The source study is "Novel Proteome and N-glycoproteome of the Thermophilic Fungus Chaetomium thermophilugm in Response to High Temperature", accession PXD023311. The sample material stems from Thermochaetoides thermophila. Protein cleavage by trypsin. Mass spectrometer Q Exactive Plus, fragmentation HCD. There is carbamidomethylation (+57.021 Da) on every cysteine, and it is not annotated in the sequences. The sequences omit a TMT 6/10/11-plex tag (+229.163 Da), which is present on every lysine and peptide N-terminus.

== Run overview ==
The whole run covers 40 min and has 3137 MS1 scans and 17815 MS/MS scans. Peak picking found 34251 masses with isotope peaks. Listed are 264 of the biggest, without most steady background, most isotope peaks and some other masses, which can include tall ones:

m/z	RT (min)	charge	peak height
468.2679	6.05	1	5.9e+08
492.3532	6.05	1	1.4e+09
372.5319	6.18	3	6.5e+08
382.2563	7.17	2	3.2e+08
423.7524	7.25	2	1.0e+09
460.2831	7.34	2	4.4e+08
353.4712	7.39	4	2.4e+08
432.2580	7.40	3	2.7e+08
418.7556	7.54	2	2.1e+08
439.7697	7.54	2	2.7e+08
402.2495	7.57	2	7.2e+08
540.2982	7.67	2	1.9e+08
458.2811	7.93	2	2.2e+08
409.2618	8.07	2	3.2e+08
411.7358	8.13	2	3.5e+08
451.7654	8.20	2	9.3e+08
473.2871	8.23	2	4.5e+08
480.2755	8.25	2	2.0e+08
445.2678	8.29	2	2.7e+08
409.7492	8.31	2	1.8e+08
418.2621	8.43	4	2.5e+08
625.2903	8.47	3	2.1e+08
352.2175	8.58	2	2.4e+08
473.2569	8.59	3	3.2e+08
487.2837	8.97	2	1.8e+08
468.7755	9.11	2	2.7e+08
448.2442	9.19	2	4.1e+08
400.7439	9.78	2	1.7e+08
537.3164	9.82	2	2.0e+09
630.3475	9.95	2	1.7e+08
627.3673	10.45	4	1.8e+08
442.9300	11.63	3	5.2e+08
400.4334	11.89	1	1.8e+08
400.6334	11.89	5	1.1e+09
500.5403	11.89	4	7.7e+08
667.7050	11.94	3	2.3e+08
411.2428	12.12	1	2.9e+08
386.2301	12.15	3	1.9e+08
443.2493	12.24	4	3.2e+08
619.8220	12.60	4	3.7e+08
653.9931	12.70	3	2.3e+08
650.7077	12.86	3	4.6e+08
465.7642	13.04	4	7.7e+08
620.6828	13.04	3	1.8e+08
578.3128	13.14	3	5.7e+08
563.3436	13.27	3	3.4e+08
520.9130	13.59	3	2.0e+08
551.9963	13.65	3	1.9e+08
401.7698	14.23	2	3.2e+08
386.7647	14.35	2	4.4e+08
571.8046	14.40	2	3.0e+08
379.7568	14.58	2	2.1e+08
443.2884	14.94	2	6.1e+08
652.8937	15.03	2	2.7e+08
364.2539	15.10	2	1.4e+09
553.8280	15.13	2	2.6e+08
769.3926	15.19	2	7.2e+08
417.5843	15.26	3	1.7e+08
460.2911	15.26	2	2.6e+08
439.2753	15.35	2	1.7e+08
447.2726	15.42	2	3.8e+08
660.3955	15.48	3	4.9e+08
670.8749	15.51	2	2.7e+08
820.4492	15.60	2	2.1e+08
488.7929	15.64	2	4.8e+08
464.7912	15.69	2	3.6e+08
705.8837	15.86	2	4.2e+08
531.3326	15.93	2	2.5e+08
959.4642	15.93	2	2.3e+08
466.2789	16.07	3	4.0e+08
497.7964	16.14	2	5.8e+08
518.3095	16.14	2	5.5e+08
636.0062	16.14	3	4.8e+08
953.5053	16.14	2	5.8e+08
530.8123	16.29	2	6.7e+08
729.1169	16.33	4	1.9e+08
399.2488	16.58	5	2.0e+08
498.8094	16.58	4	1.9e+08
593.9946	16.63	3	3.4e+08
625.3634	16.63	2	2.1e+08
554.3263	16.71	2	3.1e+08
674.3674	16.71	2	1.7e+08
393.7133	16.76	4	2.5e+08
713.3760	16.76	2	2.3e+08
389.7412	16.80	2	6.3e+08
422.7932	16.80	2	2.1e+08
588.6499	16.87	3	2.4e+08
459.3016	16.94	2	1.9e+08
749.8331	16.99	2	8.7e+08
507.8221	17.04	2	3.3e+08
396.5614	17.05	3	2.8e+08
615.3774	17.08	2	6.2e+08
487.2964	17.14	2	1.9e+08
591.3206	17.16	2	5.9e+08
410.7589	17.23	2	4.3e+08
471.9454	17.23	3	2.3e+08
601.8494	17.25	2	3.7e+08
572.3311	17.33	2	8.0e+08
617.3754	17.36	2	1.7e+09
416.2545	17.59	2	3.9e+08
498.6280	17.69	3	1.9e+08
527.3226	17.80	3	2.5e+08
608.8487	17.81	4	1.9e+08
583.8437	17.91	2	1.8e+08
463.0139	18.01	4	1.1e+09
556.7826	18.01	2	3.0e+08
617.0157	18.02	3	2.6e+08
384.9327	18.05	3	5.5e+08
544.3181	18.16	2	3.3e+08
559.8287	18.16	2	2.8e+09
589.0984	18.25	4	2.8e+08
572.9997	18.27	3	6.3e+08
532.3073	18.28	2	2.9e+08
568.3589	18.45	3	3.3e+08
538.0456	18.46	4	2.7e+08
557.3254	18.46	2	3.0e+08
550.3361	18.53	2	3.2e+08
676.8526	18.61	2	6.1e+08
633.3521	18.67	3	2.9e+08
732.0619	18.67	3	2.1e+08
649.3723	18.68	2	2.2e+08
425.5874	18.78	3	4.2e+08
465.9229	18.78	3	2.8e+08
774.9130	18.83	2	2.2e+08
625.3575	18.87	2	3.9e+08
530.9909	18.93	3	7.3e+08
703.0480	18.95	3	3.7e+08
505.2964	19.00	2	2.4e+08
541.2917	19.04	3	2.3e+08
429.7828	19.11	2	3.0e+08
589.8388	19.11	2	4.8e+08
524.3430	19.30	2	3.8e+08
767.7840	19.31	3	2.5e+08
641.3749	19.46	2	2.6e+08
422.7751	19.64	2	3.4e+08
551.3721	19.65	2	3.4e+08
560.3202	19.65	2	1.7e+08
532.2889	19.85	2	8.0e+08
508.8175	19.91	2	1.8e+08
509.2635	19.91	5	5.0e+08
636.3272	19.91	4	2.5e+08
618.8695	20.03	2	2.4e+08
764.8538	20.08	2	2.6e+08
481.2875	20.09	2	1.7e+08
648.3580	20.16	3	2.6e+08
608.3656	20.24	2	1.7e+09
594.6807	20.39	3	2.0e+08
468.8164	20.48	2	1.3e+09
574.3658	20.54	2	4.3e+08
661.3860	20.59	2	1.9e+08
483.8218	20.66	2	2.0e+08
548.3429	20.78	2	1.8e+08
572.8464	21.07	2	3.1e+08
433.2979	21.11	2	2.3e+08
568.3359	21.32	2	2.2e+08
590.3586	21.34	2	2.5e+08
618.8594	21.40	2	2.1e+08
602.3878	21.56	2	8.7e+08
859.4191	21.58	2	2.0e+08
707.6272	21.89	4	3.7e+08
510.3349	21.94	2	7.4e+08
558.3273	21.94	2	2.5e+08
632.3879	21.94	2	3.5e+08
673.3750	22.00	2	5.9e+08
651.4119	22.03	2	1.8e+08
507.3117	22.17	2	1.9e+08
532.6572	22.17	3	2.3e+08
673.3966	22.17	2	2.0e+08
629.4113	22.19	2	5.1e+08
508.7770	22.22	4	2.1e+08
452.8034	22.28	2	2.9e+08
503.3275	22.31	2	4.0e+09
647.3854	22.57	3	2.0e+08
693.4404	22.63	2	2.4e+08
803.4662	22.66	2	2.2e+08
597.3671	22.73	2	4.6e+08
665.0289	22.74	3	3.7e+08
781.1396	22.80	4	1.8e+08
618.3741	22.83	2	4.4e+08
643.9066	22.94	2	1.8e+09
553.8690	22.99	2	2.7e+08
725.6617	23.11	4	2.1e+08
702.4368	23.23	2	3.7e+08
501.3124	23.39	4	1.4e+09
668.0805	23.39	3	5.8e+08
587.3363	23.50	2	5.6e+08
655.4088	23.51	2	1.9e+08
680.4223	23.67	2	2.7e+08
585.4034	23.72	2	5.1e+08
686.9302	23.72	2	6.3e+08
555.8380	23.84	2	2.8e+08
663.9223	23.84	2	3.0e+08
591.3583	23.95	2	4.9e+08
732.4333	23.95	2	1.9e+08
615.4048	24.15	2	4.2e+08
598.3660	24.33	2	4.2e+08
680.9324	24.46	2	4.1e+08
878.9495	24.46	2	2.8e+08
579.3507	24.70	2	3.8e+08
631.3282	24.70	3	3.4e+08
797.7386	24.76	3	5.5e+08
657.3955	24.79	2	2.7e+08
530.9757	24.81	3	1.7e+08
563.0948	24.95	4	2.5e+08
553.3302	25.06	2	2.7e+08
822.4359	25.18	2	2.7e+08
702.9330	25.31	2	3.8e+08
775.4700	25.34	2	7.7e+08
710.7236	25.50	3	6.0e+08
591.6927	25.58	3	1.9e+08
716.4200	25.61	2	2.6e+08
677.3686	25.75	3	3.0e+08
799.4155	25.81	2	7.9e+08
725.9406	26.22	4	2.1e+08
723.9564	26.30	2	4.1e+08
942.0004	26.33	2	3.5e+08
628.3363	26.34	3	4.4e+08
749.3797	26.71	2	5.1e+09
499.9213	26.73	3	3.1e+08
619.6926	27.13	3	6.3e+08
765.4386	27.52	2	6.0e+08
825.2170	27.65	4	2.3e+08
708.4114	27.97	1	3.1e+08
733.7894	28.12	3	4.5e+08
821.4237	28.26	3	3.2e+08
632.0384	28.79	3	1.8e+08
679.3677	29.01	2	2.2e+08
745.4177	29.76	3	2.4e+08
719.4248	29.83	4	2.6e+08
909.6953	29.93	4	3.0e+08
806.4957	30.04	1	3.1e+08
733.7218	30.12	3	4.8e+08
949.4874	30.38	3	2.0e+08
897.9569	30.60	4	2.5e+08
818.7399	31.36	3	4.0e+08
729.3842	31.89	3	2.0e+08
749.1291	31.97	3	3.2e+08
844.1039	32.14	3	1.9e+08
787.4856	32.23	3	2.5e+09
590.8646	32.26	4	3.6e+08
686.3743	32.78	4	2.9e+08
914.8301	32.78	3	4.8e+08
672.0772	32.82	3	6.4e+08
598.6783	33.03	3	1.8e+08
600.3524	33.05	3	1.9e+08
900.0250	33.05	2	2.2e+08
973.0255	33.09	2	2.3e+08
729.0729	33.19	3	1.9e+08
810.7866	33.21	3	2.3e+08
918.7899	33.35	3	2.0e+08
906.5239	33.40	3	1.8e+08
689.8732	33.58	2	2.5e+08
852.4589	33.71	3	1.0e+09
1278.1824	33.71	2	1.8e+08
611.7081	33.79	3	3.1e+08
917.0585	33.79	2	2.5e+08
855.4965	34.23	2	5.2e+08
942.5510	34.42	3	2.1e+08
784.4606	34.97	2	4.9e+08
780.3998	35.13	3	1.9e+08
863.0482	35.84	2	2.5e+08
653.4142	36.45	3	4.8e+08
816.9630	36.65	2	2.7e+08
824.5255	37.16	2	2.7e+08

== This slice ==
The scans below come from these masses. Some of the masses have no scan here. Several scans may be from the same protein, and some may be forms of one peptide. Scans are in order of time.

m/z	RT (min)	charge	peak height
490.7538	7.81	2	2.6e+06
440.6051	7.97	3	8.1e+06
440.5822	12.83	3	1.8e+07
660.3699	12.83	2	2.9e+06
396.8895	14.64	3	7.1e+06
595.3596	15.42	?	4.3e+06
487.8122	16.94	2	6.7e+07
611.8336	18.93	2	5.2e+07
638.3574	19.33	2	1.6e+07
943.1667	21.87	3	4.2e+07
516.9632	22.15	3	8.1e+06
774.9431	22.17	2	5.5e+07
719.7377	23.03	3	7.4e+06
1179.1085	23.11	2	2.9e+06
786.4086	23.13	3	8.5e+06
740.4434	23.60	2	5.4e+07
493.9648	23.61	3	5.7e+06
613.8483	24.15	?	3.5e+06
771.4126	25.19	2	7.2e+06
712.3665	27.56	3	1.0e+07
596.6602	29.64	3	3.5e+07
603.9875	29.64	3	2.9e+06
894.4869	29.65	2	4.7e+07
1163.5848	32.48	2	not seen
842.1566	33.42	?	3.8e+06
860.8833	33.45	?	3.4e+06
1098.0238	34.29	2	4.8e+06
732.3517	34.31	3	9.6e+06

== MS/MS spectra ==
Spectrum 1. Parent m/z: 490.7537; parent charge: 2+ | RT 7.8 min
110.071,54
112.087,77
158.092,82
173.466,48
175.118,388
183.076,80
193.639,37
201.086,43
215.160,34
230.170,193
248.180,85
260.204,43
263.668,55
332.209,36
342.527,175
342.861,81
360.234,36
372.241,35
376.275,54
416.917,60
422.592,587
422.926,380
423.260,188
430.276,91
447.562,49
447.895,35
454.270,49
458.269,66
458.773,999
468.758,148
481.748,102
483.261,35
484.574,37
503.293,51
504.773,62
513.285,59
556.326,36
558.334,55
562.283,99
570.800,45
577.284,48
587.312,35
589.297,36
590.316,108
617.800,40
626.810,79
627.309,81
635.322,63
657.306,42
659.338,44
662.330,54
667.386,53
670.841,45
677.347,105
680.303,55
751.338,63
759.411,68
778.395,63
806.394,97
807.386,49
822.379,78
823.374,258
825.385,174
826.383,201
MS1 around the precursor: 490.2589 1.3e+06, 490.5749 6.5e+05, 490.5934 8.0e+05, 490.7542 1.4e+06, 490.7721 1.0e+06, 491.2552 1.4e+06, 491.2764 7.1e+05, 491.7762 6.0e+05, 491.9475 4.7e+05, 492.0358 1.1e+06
Assignments: 175.118: y1 | 680.303: y6 | 372.241: b2 | 590.316: b4 | 677.347: b5 | 806.394: b6 | 158.092: y1-NH3 | 659.338: b5-H2O | 778.395: a6 | 481.748: precursor-H2O^2 | 112.087: R-NH3 immonium | 230.170: cleaved tag
Proposed peptide: AASMSER
Estimated confidence: likely
Source protein: Protein kinase C-like (CTHT_0037100, G0S7P8, Chaetomium thermophilum), if the peptide is right

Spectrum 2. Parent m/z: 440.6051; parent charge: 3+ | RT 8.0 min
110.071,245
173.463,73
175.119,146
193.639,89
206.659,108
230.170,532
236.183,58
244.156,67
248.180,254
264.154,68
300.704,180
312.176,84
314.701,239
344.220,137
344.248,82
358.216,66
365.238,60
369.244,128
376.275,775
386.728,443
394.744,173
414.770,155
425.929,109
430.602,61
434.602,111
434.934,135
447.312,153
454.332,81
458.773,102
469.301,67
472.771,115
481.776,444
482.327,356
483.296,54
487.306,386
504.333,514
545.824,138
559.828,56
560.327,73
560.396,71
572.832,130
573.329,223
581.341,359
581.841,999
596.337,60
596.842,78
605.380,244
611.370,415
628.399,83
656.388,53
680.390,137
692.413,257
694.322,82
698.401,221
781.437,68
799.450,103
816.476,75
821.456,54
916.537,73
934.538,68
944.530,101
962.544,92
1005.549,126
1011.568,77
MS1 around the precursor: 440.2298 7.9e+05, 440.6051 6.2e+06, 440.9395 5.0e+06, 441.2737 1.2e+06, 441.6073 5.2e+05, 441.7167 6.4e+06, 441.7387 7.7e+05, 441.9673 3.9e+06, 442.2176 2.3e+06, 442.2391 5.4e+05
Assignments: 376.275: y1 | 504.333: y2 | 605.380: y3 | 692.413: y4 | 821.456: y5 | 934.538: y6 | 193.639: b1^2 | 628.399: b3 | 314.701: b3^2 | 358.216: b4^2 | 816.476: b5 | 944.530: b6 | 472.771: b6^2 | 487.306: y2-NH3 | 244.156: y2-NH3^2 | 458.773: y6-H2O^2 | 482.327: b2-NH3 | 611.370: b3-NH3 | 698.401: b4-NH3 | 799.450: b5-NH3 | 916.537: a6 | 434.602: precursor-H2O^3 | 434.934: precursor-NH3^3 | 230.170: cleaved tag
Proposed peptide: RIESTQK
Estimated confidence: near certain
Source protein: Protein kinase C-like (CTHT_0037100, G0S7P8, Chaetomium thermophilum)

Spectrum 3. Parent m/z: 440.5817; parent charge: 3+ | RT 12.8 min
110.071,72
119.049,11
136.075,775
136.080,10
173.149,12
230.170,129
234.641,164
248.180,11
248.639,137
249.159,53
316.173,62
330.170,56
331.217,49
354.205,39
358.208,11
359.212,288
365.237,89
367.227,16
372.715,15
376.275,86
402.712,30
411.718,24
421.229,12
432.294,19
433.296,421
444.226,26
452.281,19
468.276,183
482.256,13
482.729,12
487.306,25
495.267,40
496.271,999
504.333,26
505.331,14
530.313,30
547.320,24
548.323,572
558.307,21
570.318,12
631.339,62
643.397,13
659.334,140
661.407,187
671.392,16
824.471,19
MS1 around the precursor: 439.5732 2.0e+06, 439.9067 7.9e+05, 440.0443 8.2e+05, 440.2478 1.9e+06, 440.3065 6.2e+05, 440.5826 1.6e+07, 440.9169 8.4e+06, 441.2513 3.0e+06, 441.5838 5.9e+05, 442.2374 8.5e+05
Assignments: 376.275: y1 | 433.296: y2 | 548.323: y3 | 661.407: y4 | 824.471: y5 | 359.212: b1 | 496.271: b2 | 248.639: b2^2 | 659.334: b3 | 330.170: b3^2 | 444.226: b5^2 | 530.313: y3-H2O | 643.397: y4-H2O | 331.217: a1 | 468.276: a2 | 631.339: a3 | 110.071: H immonium | 136.075: Y immonium | 230.170: cleaved tag
Proposed peptide: EHYLDGK
Estimated confidence: near certain
Source protein: RRM domain-containing protein (CTHT_0062490, G0SE55, Chaetomium thermophilum)

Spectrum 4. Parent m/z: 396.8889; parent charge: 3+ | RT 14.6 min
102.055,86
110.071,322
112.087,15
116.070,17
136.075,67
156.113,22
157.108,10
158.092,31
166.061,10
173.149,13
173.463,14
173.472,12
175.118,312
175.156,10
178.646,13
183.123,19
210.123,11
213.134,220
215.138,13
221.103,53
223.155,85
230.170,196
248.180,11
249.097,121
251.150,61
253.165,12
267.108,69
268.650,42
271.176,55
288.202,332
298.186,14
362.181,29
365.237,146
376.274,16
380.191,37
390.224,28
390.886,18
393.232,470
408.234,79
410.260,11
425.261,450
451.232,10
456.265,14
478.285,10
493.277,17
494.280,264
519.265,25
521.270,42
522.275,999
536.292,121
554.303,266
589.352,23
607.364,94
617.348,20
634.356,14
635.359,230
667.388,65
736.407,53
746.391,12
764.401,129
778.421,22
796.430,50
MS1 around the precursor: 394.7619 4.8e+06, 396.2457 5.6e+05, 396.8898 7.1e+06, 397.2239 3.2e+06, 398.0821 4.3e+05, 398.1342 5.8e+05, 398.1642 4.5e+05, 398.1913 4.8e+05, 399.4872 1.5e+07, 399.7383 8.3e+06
Assignments: 175.118: y1 | 288.202: y2 | 425.261: y3 | 213.134: y3^2 | 554.303: y4 | 667.388: y5 | 796.430: y6 | 393.232: b1 | 522.275: b2 | 635.359: b3 | 764.401: b4 | 451.232: b5^2 | 157.108: y1-H2O | 158.092: y1-NH3 | 271.176: y2-NH3 | 408.234: y3-NH3 | 536.292: y4-H2O | 268.650: y4-H2O^2 | 778.421: y6-H2O | 617.348: b3-H2O | 746.391: b4-H2O | 365.237: a1 | 494.280: a2 | 607.364: a3 | 736.407: a4 | 390.886: precursor-H2O^3 | 223.155: int HI-CO | 249.097: int EH-H2O | 251.150: int HI | 267.108: int EH | 362.181: int LEH-H2O | 380.191: int LEH | 493.277: int LEHI | 102.055: E immonium | 110.071: H immonium | 112.087: R-NH3 immonium | 136.075: Y immonium | 230.170: cleaved tag
Proposed peptide: YELEHIR
Estimated confidence: near certain
Source protein: Uncharacterized protein (CTHT_0003030, G0RZI0, Chaetomium thermophilum)

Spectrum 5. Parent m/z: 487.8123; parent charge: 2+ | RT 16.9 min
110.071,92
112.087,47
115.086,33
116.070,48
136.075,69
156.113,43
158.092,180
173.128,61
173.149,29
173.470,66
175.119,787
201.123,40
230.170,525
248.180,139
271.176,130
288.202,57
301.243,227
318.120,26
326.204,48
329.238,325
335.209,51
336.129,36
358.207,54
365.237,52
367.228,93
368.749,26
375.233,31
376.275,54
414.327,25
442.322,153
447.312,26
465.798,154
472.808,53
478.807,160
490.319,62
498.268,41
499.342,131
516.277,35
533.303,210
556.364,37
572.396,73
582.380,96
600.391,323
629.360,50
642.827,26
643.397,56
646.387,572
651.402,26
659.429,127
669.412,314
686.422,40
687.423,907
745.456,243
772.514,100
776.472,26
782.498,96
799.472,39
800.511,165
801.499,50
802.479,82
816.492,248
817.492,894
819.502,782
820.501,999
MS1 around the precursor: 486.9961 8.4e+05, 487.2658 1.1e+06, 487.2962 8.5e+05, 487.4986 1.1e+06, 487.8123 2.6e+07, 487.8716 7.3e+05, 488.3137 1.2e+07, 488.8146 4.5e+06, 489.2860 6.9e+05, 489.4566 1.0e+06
Assignments: 175.119: y1 | 288.202: y2 | 375.233: y3 | 533.303: y5 | 646.387: y6 | 329.238: b1 | 442.322: b2 | 499.342: b3 | 600.391: b4 | 687.423: b5 | 800.511: b6 | 158.092: y1-NH3 | 271.176: y2-NH3 | 358.207: y3-NH3 | 516.277: y5-NH3 | 629.360: y6-NH3 | 582.380: b4-H2O | 669.412: b5-H2O | 782.498: b6-H2O | 301.243: a1 | 414.327: a2 | 572.396: a4 | 659.429: a5 | 772.514: a6 | 478.807: precursor-H2O^2 | 173.128: int SI-CO | 201.123: int SI | 112.087: R-NH3 immonium | 230.170: cleaved tag
Proposed peptide: VLGTSIR
Estimated confidence: near certain
Source protein: Carbamoyl phosphate synthase arginine-specific large chain, mitochondrial (CTHT_0009410, G0S0B3, Chaetomium thermophilum)

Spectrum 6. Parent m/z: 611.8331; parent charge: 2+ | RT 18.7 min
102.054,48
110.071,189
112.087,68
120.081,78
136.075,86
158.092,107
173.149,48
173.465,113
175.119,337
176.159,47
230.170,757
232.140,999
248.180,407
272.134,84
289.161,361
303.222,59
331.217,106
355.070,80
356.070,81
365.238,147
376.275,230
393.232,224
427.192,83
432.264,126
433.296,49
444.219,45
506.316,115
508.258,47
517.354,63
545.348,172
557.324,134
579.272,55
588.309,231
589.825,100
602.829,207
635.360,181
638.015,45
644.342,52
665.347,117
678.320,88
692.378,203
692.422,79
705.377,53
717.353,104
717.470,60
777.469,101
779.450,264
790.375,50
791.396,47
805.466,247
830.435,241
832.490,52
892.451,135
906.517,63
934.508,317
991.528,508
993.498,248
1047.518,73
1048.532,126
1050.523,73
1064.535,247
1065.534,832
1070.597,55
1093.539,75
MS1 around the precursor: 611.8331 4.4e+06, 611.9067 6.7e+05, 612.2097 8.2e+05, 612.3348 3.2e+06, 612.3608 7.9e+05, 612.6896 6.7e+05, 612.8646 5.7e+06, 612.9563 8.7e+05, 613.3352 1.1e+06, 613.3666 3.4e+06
Assignments: 175.119: y1 | 232.140: y2 | 444.219: y4 | 678.320: y6 | 791.396: y7 | 892.451: y8 | 331.217: b1 | 432.264: b2 | 545.348: b3 | 692.422: b4 | 779.450: b5 | 991.528: b7 | 158.092: y1-NH3 | 427.192: y4-NH3 | 303.222: a1 | 517.354: a3 | 602.829: precursor-H2O^2 | 112.087: R-NH3 immonium | 120.081: F immonium | 230.170: cleaved tag
Proposed peptide: TTIFSPDGR
Estimated confidence: very likely
Source protein: Proteasome subunit alpha type (CTHT_0064110, G0SEK9, Chaetomium thermophilum)

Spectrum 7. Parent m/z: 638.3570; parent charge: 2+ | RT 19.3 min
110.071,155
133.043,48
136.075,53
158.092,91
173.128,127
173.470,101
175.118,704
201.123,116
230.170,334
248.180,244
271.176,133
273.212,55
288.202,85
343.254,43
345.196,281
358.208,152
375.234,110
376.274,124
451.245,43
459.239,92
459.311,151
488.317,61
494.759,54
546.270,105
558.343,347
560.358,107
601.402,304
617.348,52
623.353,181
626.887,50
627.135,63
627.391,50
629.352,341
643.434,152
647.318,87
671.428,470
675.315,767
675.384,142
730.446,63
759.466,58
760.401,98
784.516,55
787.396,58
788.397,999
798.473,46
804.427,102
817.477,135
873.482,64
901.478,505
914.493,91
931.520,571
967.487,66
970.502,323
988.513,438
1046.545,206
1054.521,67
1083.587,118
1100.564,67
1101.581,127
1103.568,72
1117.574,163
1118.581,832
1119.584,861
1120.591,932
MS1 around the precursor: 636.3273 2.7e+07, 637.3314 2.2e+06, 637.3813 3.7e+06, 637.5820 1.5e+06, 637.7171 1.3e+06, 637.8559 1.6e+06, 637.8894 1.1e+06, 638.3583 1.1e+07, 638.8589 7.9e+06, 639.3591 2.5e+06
Assignments: 175.118: y1 | 288.202: y2 | 375.234: y3 | 488.317: y4 | 601.402: y5 | 730.446: y6 | 817.477: y7 | 931.520: y8 | 345.196: b1 | 459.239: b2 | 546.270: b3 | 675.315: b4 | 788.397: b5 | 901.478: b6 | 988.513: b7 | 158.092: y1-NH3 | 271.176: y2-NH3 | 358.208: y3-NH3 | 914.493: y8-NH3 | 970.502: b7-H2O | 1083.587: b8-H2O | 647.318: a4 | 760.401: a5 | 873.482: a6 | 629.352: precursor-H2O^2 | 173.128: int IS-CO | 201.123: int IS | 230.170: cleaved tag
Proposed peptide: DNSELISIR
Estimated confidence: near certain
Source protein: Uncharacterized protein (CTHT_0003030, G0RZI0, Chaetomium thermophilum)

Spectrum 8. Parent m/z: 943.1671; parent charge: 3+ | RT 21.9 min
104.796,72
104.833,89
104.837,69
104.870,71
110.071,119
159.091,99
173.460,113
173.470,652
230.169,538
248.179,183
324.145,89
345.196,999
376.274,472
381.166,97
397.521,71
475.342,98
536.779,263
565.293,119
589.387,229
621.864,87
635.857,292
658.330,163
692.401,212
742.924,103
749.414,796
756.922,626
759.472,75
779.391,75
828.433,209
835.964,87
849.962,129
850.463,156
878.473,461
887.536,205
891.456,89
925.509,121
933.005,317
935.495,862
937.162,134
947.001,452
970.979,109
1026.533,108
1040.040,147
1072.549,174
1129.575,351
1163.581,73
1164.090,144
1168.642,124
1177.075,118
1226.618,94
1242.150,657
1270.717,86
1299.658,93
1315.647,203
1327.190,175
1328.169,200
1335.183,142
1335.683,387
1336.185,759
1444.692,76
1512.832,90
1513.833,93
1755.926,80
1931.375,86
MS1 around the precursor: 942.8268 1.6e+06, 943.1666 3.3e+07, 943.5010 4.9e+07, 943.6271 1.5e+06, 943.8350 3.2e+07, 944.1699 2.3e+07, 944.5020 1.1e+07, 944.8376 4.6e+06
Assignments: -
Proposed peptide: none found

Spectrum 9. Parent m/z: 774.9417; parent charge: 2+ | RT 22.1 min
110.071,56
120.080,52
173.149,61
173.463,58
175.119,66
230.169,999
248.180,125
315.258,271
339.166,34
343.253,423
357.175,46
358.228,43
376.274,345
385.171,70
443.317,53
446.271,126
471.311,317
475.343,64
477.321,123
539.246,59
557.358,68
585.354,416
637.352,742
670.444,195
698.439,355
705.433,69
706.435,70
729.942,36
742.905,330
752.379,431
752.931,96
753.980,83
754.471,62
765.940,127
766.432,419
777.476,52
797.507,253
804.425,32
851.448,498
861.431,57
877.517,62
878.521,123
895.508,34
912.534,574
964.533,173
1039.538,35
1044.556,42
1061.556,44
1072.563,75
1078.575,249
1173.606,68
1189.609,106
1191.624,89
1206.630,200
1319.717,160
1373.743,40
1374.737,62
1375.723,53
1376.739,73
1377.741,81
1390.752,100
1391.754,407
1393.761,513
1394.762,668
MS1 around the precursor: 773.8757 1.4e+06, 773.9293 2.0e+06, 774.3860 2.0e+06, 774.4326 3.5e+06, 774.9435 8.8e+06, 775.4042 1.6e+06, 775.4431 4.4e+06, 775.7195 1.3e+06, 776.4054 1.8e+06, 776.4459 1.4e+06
Assignments: 376.274: y1 | 477.321: y2 | 637.352: y3 | 752.379: y4 | 851.448: y5 | 964.533: y6 | 1078.575: y7 | 1206.630: y8 | 343.253: b1 | 471.311: b2 | 585.354: b3 | 698.439: b4 | 797.507: b5 | 912.534: b6 | 1072.563: b7 | 1173.606: b8 | 1061.556: y7-NH3 | 1189.609: y8-NH3 | 895.508: b6-NH3 | 315.258: a1 | 443.317: a2 | 557.358: a3 | 670.444: a4 | 765.940: precursor-H2O^2 | 766.432: precursor-NH3^2 | 230.169: cleaved tag
Proposed peptide: LQNIVDCTK
Estimated confidence: near certain
Source protein: Carbamoyl phosphate synthase arginine-specific large chain, mitochondrial (CTHT_0009410, G0S0B3, Chaetomium thermophilum)

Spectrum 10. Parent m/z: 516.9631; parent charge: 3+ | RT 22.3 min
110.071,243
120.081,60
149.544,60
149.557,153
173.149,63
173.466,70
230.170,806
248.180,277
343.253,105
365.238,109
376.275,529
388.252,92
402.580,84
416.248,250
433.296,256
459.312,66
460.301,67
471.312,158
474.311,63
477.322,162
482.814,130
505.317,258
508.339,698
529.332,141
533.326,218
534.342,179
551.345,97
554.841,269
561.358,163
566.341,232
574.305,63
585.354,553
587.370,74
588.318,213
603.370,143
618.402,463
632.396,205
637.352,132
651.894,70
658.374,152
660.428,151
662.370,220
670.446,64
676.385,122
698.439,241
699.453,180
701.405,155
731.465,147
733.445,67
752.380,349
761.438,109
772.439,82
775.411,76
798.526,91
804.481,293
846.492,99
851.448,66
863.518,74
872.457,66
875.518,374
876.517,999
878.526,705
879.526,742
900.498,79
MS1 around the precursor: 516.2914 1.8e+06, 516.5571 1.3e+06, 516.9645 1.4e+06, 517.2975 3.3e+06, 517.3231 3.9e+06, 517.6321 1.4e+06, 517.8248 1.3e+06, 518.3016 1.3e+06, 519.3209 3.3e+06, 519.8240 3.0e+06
Same neutral mass as scan 9, in a different charge state and at about the same time. Shared peaks include that scan's b2, b3, b4, y1, y2, y3, y4 and y5.
Assignments: 376.275: y1 | 477.322: y2 | 637.352: y3 | 752.380: y4 | 851.448: y5 | 343.253: b1 | 471.312: b2 | 585.354: b3 | 698.439: b4 | 459.312: y2-H2O | 670.446: a4 | 230.170: cleaved tag
Proposed peptide: LQNIVDCTK
Estimated confidence: near certain
Source protein: Carbamoyl phosphate synthase arginine-specific large chain, mitochondrial (CTHT_0009410, G0S0B3, Chaetomium thermophilum)

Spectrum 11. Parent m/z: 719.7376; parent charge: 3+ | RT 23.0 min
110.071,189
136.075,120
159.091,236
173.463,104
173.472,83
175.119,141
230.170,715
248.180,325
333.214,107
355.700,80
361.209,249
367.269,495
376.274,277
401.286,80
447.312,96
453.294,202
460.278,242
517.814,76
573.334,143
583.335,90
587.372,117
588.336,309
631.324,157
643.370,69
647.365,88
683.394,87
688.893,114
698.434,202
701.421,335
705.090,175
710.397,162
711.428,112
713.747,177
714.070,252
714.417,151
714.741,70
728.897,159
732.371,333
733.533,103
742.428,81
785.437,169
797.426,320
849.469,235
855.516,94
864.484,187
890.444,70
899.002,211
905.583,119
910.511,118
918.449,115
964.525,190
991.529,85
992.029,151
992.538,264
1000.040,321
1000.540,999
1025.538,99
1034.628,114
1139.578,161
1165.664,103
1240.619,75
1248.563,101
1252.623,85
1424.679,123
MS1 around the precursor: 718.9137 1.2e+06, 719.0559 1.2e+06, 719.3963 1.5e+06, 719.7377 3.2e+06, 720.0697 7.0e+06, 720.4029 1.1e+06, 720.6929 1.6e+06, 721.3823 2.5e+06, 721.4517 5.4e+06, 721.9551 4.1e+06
Assignments: 376.274: y1 | 733.533: y2 | 367.269: y2^2 | 905.583: y4 | 453.294: y4^2 | 1034.628: y5 | 517.814: y5^2 | 1165.664: y6 | 583.335: y6^2 | 647.365: y7^2 | 728.897: y8^2 | 785.437: y9^2 | 849.469: y10^2 | 899.002: y11^2 | 361.209: b1 | 460.278: b2 | 588.336: b3 | 701.421: b4 | 864.484: b5 | 992.538: b6 | 1252.623: b8 | 1424.679: b10 | 333.214: a1 | 136.075: Y immonium | 230.170: cleaved tag
Proposed peptide: MVQLYQMEGDKK
Estimated confidence: near certain
Source protein: Protein kinase C-like (CTHT_0037100, G0S7P8, Chaetomium thermophilum)

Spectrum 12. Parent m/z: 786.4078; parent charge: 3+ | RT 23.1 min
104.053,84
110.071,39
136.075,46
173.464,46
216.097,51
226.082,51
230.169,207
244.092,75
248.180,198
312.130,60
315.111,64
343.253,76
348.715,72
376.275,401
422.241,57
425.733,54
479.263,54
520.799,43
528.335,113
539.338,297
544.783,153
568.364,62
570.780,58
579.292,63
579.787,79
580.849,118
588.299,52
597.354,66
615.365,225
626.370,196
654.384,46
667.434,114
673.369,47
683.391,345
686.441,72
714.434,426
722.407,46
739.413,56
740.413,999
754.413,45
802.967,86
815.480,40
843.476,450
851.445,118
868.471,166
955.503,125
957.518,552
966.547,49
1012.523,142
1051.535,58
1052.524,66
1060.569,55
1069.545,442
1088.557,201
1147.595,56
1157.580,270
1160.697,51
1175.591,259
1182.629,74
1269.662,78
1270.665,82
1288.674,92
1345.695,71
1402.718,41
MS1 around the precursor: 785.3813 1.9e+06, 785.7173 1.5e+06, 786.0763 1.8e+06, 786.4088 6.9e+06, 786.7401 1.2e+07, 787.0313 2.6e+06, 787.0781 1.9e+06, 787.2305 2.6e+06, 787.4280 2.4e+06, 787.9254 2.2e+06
Assignments: 376.275: y1 | 539.338: y2 | 626.370: y3 | 683.391: y4 | 740.413: y5 | 868.471: y6 | 955.503: y7 | 1012.523: y8 | 1069.545: y9 | 1182.629: y10 | 1269.662: y11 | 343.253: b1 | 528.335: b3 | 615.365: b4 | 714.434: b5 | 843.476: b6 | 957.518: b7 | 1088.557: b8 | 1175.591: b9 | 1288.674: b10 | 1345.695: b11 | 1402.718: b12 | 722.407: y5-H2O | 851.445: y6-NH3 | 425.733: y6-H2O^2 | 1051.535: y9-H2O | 1052.524: y9-NH3 | 597.354: b4-H2O | 1157.580: b9-H2O | 1270.665: b10-H2O | 686.441: a5 | 815.480: a6 | 1060.569: a8 | 1147.595: a9 | 216.097: int QS | 226.082: int EN-H2O | 244.092: int EN | 104.053: M immonium | 136.075: Y immonium | 230.169: cleaved tag
Proposed peptide: LGQSVENMSLGGSQGGSYK
Estimated confidence: near certain
Source protein: Protein kinase C-like (CTHT_0037100, G0S7P8, Chaetomium thermophilum)

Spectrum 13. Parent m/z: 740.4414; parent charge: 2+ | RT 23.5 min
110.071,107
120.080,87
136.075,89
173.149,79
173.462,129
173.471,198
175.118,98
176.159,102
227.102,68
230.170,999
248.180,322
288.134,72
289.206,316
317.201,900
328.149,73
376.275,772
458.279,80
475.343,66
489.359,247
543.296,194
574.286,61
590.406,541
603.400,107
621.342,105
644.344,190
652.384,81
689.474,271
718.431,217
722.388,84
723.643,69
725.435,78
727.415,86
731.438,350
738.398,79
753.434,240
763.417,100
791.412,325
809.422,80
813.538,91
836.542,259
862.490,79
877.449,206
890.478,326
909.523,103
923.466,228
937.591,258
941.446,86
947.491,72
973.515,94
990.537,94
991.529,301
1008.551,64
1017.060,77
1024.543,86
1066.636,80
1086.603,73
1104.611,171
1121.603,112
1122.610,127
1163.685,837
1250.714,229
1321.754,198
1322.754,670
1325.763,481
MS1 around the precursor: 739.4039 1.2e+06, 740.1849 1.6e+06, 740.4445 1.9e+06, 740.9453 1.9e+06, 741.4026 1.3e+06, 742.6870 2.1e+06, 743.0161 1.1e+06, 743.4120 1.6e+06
Assignments: 376.275: y1 | 489.359: y2 | 590.406: y3 | 689.474: y4 | 836.542: y5 | 937.591: y6 | 1066.636: y7 | 1163.685: y8 | 317.201: b1 | 543.296: b3 | 644.344: b4 | 791.412: b5 | 890.478: b6 | 991.529: b7 | 1104.611: b8 | 973.515: b7-H2O | 1086.603: b8-H2O | 289.206: a1 | 763.417: a5 | 862.490: a6 | 731.438: precursor-H2O^2 | 227.102: int PE | 328.149: int PET | 574.286: int PETFV | 120.080: F immonium | 230.170: cleaved tag
Proposed peptide: SPETFVTIK
Estimated confidence: near certain
Source protein: Protein kinase C-like (CTHT_0037100, G0S7P8, Chaetomium thermophilum)

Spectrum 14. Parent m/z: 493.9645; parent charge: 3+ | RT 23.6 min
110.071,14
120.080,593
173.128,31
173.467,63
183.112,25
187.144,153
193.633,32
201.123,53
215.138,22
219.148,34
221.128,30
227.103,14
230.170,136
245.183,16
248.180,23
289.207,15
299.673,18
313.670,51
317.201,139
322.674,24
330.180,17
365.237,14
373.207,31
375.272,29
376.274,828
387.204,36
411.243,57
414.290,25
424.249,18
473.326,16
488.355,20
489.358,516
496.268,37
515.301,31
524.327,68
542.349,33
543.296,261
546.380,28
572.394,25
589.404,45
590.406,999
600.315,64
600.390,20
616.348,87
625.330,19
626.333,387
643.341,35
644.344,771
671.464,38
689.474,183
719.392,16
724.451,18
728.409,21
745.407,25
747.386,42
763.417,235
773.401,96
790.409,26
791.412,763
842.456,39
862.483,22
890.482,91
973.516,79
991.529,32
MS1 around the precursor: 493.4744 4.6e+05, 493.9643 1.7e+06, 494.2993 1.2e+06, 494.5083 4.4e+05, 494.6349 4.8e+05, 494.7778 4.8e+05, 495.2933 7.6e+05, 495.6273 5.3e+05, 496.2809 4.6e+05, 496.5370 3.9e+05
Same neutral mass as scan 13, in a different charge state and at about the same time. Shared peaks include that scan's b4, b5, b6, b7, y1, y2, y3 and y4.
Assignments: 376.274: y1 | 489.358: y2 | 245.183: y2^2 | 590.406: y3 | 689.474: y4 | 317.201: b1 | 543.296: b3 | 644.344: b4 | 791.412: b5 | 890.482: b6 | 991.529: b7 | 572.394: y3-H2O | 671.464: y4-H2O | 626.333: b4-H2O | 773.401: b5-H2O | 973.516: b7-H2O | 289.207: a1 | 515.301: a3 | 616.348: a4 | 763.417: a5 | 862.483: a6 | 173.128: int VT-CO | 183.112: int VT-H2O | 187.144: int TI-CO | 201.123: int VT | 215.138: int TI | 227.103: int PE | 120.080: F immonium | 230.170: cleaved tag
Proposed peptide: SPETFVTIK
Estimated confidence: near certain
Source protein: Protein kinase C-like (CTHT_0037100, G0S7P8, Chaetomium thermophilum)

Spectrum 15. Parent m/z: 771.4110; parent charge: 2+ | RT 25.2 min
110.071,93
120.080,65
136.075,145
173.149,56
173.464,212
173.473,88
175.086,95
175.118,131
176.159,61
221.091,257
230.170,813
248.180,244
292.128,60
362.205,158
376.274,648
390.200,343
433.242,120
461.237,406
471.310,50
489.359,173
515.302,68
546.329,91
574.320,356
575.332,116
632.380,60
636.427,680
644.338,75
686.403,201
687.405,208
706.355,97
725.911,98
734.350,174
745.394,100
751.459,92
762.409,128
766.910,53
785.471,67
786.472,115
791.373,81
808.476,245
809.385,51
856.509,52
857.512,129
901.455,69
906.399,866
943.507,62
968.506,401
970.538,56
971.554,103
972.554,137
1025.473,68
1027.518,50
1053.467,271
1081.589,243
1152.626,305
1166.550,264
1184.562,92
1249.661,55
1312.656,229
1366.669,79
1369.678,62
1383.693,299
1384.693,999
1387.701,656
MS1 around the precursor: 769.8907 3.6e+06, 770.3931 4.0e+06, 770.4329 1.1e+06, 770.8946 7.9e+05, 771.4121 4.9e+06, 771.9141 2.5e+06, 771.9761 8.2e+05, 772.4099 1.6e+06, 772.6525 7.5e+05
Assignments: 376.274: y1 | 489.359: y2 | 636.427: y3 | 751.459: y4 | 808.476: y5 | 968.506: y6 | 1081.589: y7 | 1152.626: y8 | 390.200: b1 | 461.237: b2 | 574.320: b3 | 734.350: b4 | 791.373: b5 | 906.399: b6 | 1053.467: b7 | 1166.550: b8 | 362.205: a1 | 433.242: a2 | 546.329: a3 | 706.355: a4 | 1025.473: a7 | 762.409: precursor-H2O^2 | 120.080: F immonium | 230.170: cleaved tag
Proposed peptide: CALCGDFLK
Estimated confidence: near certain
Source protein: Protein kinase C-like (CTHT_0037100, G0S7P8, Chaetomium thermophilum)

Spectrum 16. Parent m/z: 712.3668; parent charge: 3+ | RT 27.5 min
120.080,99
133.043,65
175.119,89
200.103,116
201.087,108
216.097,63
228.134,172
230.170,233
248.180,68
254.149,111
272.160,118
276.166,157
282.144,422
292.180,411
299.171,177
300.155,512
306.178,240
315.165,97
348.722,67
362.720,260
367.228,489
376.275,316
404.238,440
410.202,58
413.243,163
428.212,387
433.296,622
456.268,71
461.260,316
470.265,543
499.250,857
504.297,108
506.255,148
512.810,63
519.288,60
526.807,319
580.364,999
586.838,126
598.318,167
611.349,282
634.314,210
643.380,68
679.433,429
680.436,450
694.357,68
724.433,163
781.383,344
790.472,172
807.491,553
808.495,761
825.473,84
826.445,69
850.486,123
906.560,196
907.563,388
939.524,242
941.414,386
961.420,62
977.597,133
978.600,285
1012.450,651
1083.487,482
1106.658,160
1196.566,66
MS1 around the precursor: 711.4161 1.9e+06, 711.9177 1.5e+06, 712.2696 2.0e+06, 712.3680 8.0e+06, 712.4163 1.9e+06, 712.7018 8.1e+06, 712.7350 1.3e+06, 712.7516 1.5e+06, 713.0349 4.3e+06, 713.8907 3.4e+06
Assignments: 175.119: y1 | 276.166: y2 | 506.255: y4 | 634.314: y5 | 781.383: y6 | 941.414: y7 | 1012.450: y8 | 1083.487: y9 | 1196.566: y10 | 367.228: b1 | 611.349: b3 | 306.178: b3^2 | 724.433: b4 | 362.720: b4^2 | 825.473: b5 | 413.243: b5^2 | 939.524: b6 | 470.265: b6^2 | 526.807: b7^2 | 404.238: b5-H2O^2 | 461.260: b6-H2O^2 | 299.171: int NLA | 120.080: F immonium | 133.043: C(cam) immonium | 230.170: cleaved tag
Proposed peptide: HPFLTNLAACFQTETR
Estimated confidence: near certain
Source protein: Protein kinase C-like (CTHT_0037100, G0S7P8, Chaetomium thermophilum)

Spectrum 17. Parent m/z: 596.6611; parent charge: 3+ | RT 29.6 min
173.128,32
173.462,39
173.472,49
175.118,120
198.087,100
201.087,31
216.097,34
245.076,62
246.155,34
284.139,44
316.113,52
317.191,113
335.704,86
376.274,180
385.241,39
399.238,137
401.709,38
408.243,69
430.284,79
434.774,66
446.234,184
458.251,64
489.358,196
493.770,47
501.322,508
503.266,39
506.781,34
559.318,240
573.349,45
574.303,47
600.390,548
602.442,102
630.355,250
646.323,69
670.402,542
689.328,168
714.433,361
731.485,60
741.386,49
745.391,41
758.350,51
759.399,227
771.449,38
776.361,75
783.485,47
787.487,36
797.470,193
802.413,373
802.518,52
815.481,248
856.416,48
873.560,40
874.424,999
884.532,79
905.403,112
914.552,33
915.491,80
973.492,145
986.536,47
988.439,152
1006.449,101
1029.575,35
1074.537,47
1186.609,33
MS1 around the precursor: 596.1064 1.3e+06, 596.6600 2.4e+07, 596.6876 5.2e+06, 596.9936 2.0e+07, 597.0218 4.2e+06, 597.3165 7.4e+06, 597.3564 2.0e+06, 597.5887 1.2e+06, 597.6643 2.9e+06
Assignments: 175.118: y1 | 246.155: y2 | 317.191: y3 | 446.234: y4 | 559.318: y5 | 630.355: y6 | 759.399: y7 | 874.424: y8 | 973.492: y9 | 1074.537: y10 | 430.284: b2 | 501.322: b3 | 600.390: b4 | 714.433: b5 | 815.481: b6 | 914.552: b7 | 1029.575: b8 | 741.386: y7-H2O | 856.416: y8-H2O | 797.470: b6-H2O | 787.487: a6 | 198.087: int NT-H2O | 201.087: int EA | 216.097: int NT | 245.076: int DE | 316.113: int DEA
Proposed peptide: SIAVNTVDEALEAAR
Estimated confidence: near certain
Source protein: Carbamoyl phosphate synthase arginine-specific large chain, mitochondrial (CTHT_0009410, G0S0B3, Chaetomium thermophilum)
Probable co-eluting peptide: ASEEVGIAAELIK (3+), giving 376.274: y1 | 489.358: y2 | 602.442: y3 | 646.323: b4 | 731.485: y4 | 745.391: b5 | 802.413: b6 | 802.518: y5 | 873.560: y6 | 915.491: b7 | 986.536: b8 | 1186.609: b10

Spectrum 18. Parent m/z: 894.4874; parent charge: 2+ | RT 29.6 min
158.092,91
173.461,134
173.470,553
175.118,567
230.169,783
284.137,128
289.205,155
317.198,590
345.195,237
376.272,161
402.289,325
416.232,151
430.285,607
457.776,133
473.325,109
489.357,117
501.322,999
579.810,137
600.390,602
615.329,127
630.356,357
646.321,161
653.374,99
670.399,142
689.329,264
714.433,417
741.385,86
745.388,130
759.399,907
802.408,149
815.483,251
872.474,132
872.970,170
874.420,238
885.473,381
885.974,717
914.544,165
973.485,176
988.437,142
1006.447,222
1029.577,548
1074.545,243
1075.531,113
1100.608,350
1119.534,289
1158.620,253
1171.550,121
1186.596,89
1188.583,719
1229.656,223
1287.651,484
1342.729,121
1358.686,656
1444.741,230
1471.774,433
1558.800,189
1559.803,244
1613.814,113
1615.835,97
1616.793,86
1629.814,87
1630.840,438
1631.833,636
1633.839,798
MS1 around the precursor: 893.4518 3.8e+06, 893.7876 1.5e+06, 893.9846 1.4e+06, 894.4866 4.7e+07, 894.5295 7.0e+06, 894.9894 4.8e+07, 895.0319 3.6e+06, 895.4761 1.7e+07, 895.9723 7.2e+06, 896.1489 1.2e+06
Same neutral mass as scan 17, in a different charge state and at about the same time. The peaks in common include scan 17's b7, b8, y1, y6, y7, y8, y9 and y10.
Assignments: 175.118: y1 | 630.356: y6 | 759.399: y7 | 874.420: y8 | 973.485: y9 | 1074.545: y10 | 1188.583: y11 | 1287.651: y12 | 1358.686: y13 | 317.198: b1 | 430.285: b2 | 501.322: b3 | 600.390: b4 | 714.433: b5 | 815.483: b6 | 914.544: b7 | 1029.577: b8 | 1158.620: b9 | 1229.656: b10 | 1342.729: b11 | 1471.774: b12 | 158.092: y1-NH3 | 741.385: y7-H2O | 1171.550: y11-NH3 | 289.205: a1 | 402.289: a2 | 473.325: a3 | 885.473: precursor-H2O^2 | 885.974: precursor-NH3^2 | 230.169: cleaved tag
Proposed peptide: SIAVNTVDEALEAAR
Estimated confidence: near certain
Source protein: Carbamoyl phosphate synthase arginine-specific large chain, mitochondrial (CTHT_0009410, G0S0B3, Chaetomium thermophilum)
Probable co-eluting peptide: DASADSETIPWVLR (2+), giving 416.232: b2 | 670.399: y5 | 689.329: b5 | 1006.447: b8 | 1100.608: y9 | 1119.534: b9 | 1444.741: y13

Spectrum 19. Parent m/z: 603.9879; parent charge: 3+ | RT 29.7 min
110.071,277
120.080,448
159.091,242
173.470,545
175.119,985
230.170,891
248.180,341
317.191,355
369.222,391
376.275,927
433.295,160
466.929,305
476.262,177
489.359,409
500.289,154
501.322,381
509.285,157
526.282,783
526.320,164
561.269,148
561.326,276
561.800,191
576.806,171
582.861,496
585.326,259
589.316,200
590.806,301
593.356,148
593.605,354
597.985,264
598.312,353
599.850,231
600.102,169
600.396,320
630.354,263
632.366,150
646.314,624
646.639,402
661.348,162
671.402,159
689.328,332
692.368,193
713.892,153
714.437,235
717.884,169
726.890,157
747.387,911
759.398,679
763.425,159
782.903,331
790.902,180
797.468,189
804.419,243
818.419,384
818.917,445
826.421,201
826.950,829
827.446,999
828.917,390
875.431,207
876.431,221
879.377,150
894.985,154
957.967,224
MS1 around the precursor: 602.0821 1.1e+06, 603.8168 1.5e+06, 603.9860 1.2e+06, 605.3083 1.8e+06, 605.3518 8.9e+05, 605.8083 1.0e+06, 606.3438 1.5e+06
Against scan 17, this peptide measures about 21.98 Da heavier. The peaks in common include that scan's b3, b4, b5, y1, y3, y6 and y7.
Assignments: 175.119: y1 | 317.191: y3 | 630.354: y6 | 759.398: y7 | 747.387: y14^2 | 501.322: b3 | 600.396: b4 | 714.437: b5 | 879.377: y8-NH3 | 646.314: y12-H2O^2 | 797.468: b6-H2O | 597.985: precursor-H2O^3 | 598.312: precursor-NH3^3 | 230.170: cleaved tag
Proposed peptide: SIAVNTVDEALEAAR, carrying a sodium ion in place of a proton (+21.982 Da) at an undetermined site
Estimated confidence: very likely
Source protein: Carbamoyl phosphate synthase arginine-specific large chain, mitochondrial (CTHT_0009410, G0S0B3, Chaetomium thermophilum)

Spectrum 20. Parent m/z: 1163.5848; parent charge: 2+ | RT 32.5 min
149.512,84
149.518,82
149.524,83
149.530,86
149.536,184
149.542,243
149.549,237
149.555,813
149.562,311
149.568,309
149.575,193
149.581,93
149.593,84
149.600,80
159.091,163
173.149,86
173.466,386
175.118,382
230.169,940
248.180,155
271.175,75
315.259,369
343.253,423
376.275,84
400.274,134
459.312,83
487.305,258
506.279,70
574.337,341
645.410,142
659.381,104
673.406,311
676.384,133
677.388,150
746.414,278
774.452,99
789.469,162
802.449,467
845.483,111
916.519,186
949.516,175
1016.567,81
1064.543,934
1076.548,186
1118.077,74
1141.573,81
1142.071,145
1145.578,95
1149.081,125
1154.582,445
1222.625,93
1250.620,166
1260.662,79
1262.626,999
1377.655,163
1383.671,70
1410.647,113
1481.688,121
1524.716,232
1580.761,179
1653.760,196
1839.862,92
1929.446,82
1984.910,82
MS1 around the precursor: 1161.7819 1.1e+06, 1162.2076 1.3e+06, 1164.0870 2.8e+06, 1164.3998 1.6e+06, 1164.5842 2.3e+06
Assignments: 175.118: y1 | 659.381: y6 | 746.414: y7 | 845.483: y8 | 916.519: y9 | 1076.548: y10 | 1262.626: y11 | 1377.655: y12 | 1524.716: y13 | 1653.760: y14 | 343.253: b1 | 400.274: b2 | 487.305: b3 | 574.337: b4 | 673.406: b5 | 802.449: b6 | 949.516: b7 | 1064.543: b8 | 1250.620: b9 | 1410.647: b10 | 1481.688: b11 | 1580.761: b12 | 1839.862: b15 | 271.175: y2-NH3 | 315.259: a1 | 459.312: a3 | 645.410: a5 | 774.452: a6 | 1222.625: a9 | 1154.582: precursor-H2O^2 | 159.091: W immonium | 230.169: cleaved tag
Proposed peptide: IGSSVEFDWCAVSATQALR
Estimated confidence: near certain
Source protein: Carbamoyl phosphate synthase arginine-specific large chain, mitochondrial (CTHT_0009410, G0S0B3, Chaetomium thermophilum)

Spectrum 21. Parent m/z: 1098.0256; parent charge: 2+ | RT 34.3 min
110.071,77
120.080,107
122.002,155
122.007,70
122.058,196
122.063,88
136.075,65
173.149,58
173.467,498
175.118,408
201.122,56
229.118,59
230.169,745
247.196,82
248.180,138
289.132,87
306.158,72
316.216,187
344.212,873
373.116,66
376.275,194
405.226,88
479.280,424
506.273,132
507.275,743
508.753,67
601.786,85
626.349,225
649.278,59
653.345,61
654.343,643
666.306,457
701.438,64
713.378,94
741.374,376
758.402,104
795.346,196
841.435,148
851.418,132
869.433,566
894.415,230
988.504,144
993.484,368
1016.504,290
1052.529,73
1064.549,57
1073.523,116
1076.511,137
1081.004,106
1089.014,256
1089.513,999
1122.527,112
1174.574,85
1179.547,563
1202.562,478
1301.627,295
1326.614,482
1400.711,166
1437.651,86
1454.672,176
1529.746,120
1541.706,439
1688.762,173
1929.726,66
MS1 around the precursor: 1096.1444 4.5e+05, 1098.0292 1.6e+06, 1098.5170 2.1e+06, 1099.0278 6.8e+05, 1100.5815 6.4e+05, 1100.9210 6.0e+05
Assignments: 175.118: y1 | 306.158: y2 | 405.226: y3 | 506.273: y4 | 666.306: y5 | 795.346: y6 | 894.415: y7 | 993.484: y8 | 1122.527: y9 | 1179.547: y10 | 1326.614: y11 | 1454.672: y12 | 1541.706: y13 | 1688.762: y14 | 344.212: b1 | 507.275: b2 | 654.343: b3 | 741.374: b4 | 869.433: b5 | 1016.504: b6 | 1073.523: b7 | 1202.562: b8 | 1301.627: b9 | 1400.711: b10 | 1529.746: b11 | 289.132: y2-NH3 | 649.278: y5-NH3 | 1437.651: y12-NH3 | 851.418: b5-H2O | 316.216: a1 | 479.280: a2 | 626.349: a3 | 713.378: a4 | 841.435: a5 | 988.504: a6 | 1174.574: a8 | 1089.014: precursor-H2O^2 | 1089.513: precursor-NH3^2 | 201.122: int TV | 229.118: int EV | 120.080: F immonium | 136.075: Y immonium | 230.169: cleaved tag
Proposed peptide: NYFSQFGEVVECTVMR
Estimated confidence: near certain
Source protein: RRM domain-containing protein (CTHT_0062490, G0SE55, Chaetomium thermophilum)

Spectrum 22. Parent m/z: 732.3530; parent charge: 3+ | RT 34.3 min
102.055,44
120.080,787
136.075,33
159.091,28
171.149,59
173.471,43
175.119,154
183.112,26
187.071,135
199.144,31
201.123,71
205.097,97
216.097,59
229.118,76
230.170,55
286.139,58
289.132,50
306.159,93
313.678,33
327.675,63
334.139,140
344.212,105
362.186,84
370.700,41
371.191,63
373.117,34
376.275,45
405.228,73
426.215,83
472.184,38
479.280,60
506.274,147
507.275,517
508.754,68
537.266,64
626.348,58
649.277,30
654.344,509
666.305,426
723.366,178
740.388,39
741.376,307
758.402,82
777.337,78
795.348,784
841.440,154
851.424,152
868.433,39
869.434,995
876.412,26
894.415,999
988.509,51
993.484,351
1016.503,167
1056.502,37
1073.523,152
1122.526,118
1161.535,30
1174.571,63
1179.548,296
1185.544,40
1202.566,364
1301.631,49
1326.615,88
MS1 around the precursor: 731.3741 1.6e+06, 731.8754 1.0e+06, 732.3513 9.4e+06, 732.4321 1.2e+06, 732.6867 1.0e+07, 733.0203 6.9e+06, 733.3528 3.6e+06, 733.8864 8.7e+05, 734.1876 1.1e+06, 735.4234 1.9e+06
Same neutral mass as scan 21, in a different charge state and at about the same time. Shared peaks include that scan's y4, y5, y6, y7, y8, y9, y10 and y11.
Assignments: 175.119: y1 | 306.159: y2 | 405.228: y3 | 506.274: y4 | 666.305: y5 | 795.348: y6 | 894.415: y7 | 993.484: y8 | 1122.526: y9 | 1179.548: y10 | 1326.615: y11 | 344.212: b1 | 507.275: b2 | 654.344: b3 | 741.376: b4 | 869.434: b5 | 1016.503: b6 | 1073.523: b7 | 1202.566: b8 | 1301.631: b9 | 289.132: y2-NH3 | 649.277: y5-NH3 | 777.337: y6-H2O | 876.412: y7-H2O | 1161.535: y10-H2O | 723.366: b4-H2O | 851.424: b5-H2O | 1056.502: b7-NH3 | 1185.544: b8-NH3 | 479.280: a2 | 626.348: a3 | 841.440: a5 | 988.509: a6 | 1174.571: a8 | 171.149: int VV-CO | 183.112: int TV-H2O | 187.071: int GE | 199.144: int VV | 201.123: int TV | 205.097: int FG | 216.097: int SQ | 229.118: int EV | 286.139: int GEV | 334.139: int FGE | 102.055: E immonium | 120.080: F immonium | 136.075: Y immonium | 230.170: cleaved tag
Proposed peptide: NYFSQFGEVVECTVMR
Estimated confidence: near certain
Source protein: RRM domain-containing protein (CTHT_0062490, G0SE55, Chaetomium thermophilum)

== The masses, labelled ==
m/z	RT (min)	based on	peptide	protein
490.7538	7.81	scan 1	AASMSER (uncertain)	Protein kinase C-like (G0S7P8), if the peptide is right
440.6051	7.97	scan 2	RIESTQK	Protein kinase C-like (G0S7P8)
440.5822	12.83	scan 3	EHYLDGK	RRM domain-containing protein (G0SE55)
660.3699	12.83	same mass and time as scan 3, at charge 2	EHYLDGK	RRM domain-containing protein (G0SE55)
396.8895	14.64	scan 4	YELEHIR	Uncharacterized protein (G0RZI0)
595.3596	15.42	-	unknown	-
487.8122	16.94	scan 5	VLGTSIR	Carbamoyl phosphate synthase arginine-specific large chain, mitochondrial (G0S0B3)
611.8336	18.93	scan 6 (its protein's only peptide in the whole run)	TTIFSPDGR	Proteasome subunit alpha type (G0SEK9) (rests on one peptide)
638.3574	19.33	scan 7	DNSELISIR	Uncharacterized protein (G0RZI0)
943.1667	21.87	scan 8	unknown	-
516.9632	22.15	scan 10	LQNIVDCTK	Carbamoyl phosphate synthase arginine-specific large chain, mitochondrial (G0S0B3)
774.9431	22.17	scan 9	LQNIVDCTK	Carbamoyl phosphate synthase arginine-specific large chain, mitochondrial (G0S0B3)
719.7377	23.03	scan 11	MVQLYQMEGDKK	Protein kinase C-like (G0S7P8)
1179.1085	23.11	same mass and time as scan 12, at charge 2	LGQSVENMSLGGSQGGSYK	Protein kinase C-like (G0S7P8)
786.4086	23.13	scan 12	LGQSVENMSLGGSQGGSYK	Protein kinase C-like (G0S7P8)
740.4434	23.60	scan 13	SPETFVTIK	Protein kinase C-like (G0S7P8)
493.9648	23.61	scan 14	SPETFVTIK	Protein kinase C-like (G0S7P8)
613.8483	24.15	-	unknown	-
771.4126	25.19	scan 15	CALCGDFLK	Protein kinase C-like (G0S7P8)
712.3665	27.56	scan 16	HPFLTNLAACFQTETR	Protein kinase C-like (G0S7P8)
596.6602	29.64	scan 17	SIAVNTVDEALEAAR	Carbamoyl phosphate synthase arginine-specific large chain, mitochondrial (G0S0B3)
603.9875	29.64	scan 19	SIAVNTVDEALEAAR + a sodium ion in place of a proton (+21.982 Da) (site open)	Carbamoyl phosphate synthase arginine-specific large chain, mitochondrial (G0S0B3)
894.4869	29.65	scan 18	SIAVNTVDEALEAAR	Carbamoyl phosphate synthase arginine-specific large chain, mitochondrial (G0S0B3)
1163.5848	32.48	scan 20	IGSSVEFDWCAVSATQALR	Carbamoyl phosphate synthase arginine-specific large chain, mitochondrial (G0S0B3)
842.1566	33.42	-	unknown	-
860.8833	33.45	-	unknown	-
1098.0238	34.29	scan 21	NYFSQFGEVVECTVMR	RRM domain-containing protein (G0SE55)
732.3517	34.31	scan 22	NYFSQFGEVVECTVMR	RRM domain-containing protein (G0SE55)

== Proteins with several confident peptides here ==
- Scans 2, 11, 12, 13, 14, 15 and 16: 6 peptides of Protein kinase C-like (CTHT_0037100, G0S7P8, Chaetomium thermophilum). These scans cover residues 66-84, 166-177, 186-192, 254-262, 454-462 and 881-896 of its 1147 residues. Scan 1 may belong here too.
- Scans 3, 21 and 22: 2 peptides of RRM domain-containing protein (CTHT_0062490, G0SE55, Chaetomium thermophilum). These scans cover residues 243-258 and 286-292 of its 700 residues.
- Scans 4 and 7: 2 peptides of Uncharacterized protein (CTHT_0003030, G0RZI0, Chaetomium thermophilum). These scans cover residues 306-314 and 344-350 of its 742 residues.
- Scans 5, 9, 10, 17, 18, 19 and 20: 4 peptides of Carbamoyl phosphate synthase arginine-specific large chain, mitochondrial (CTHT_0009410, G0S0B3, Chaetomium thermophilum). These scans cover residues 199-205, 230-244, 540-548 and 646-664 of its 1314 residues.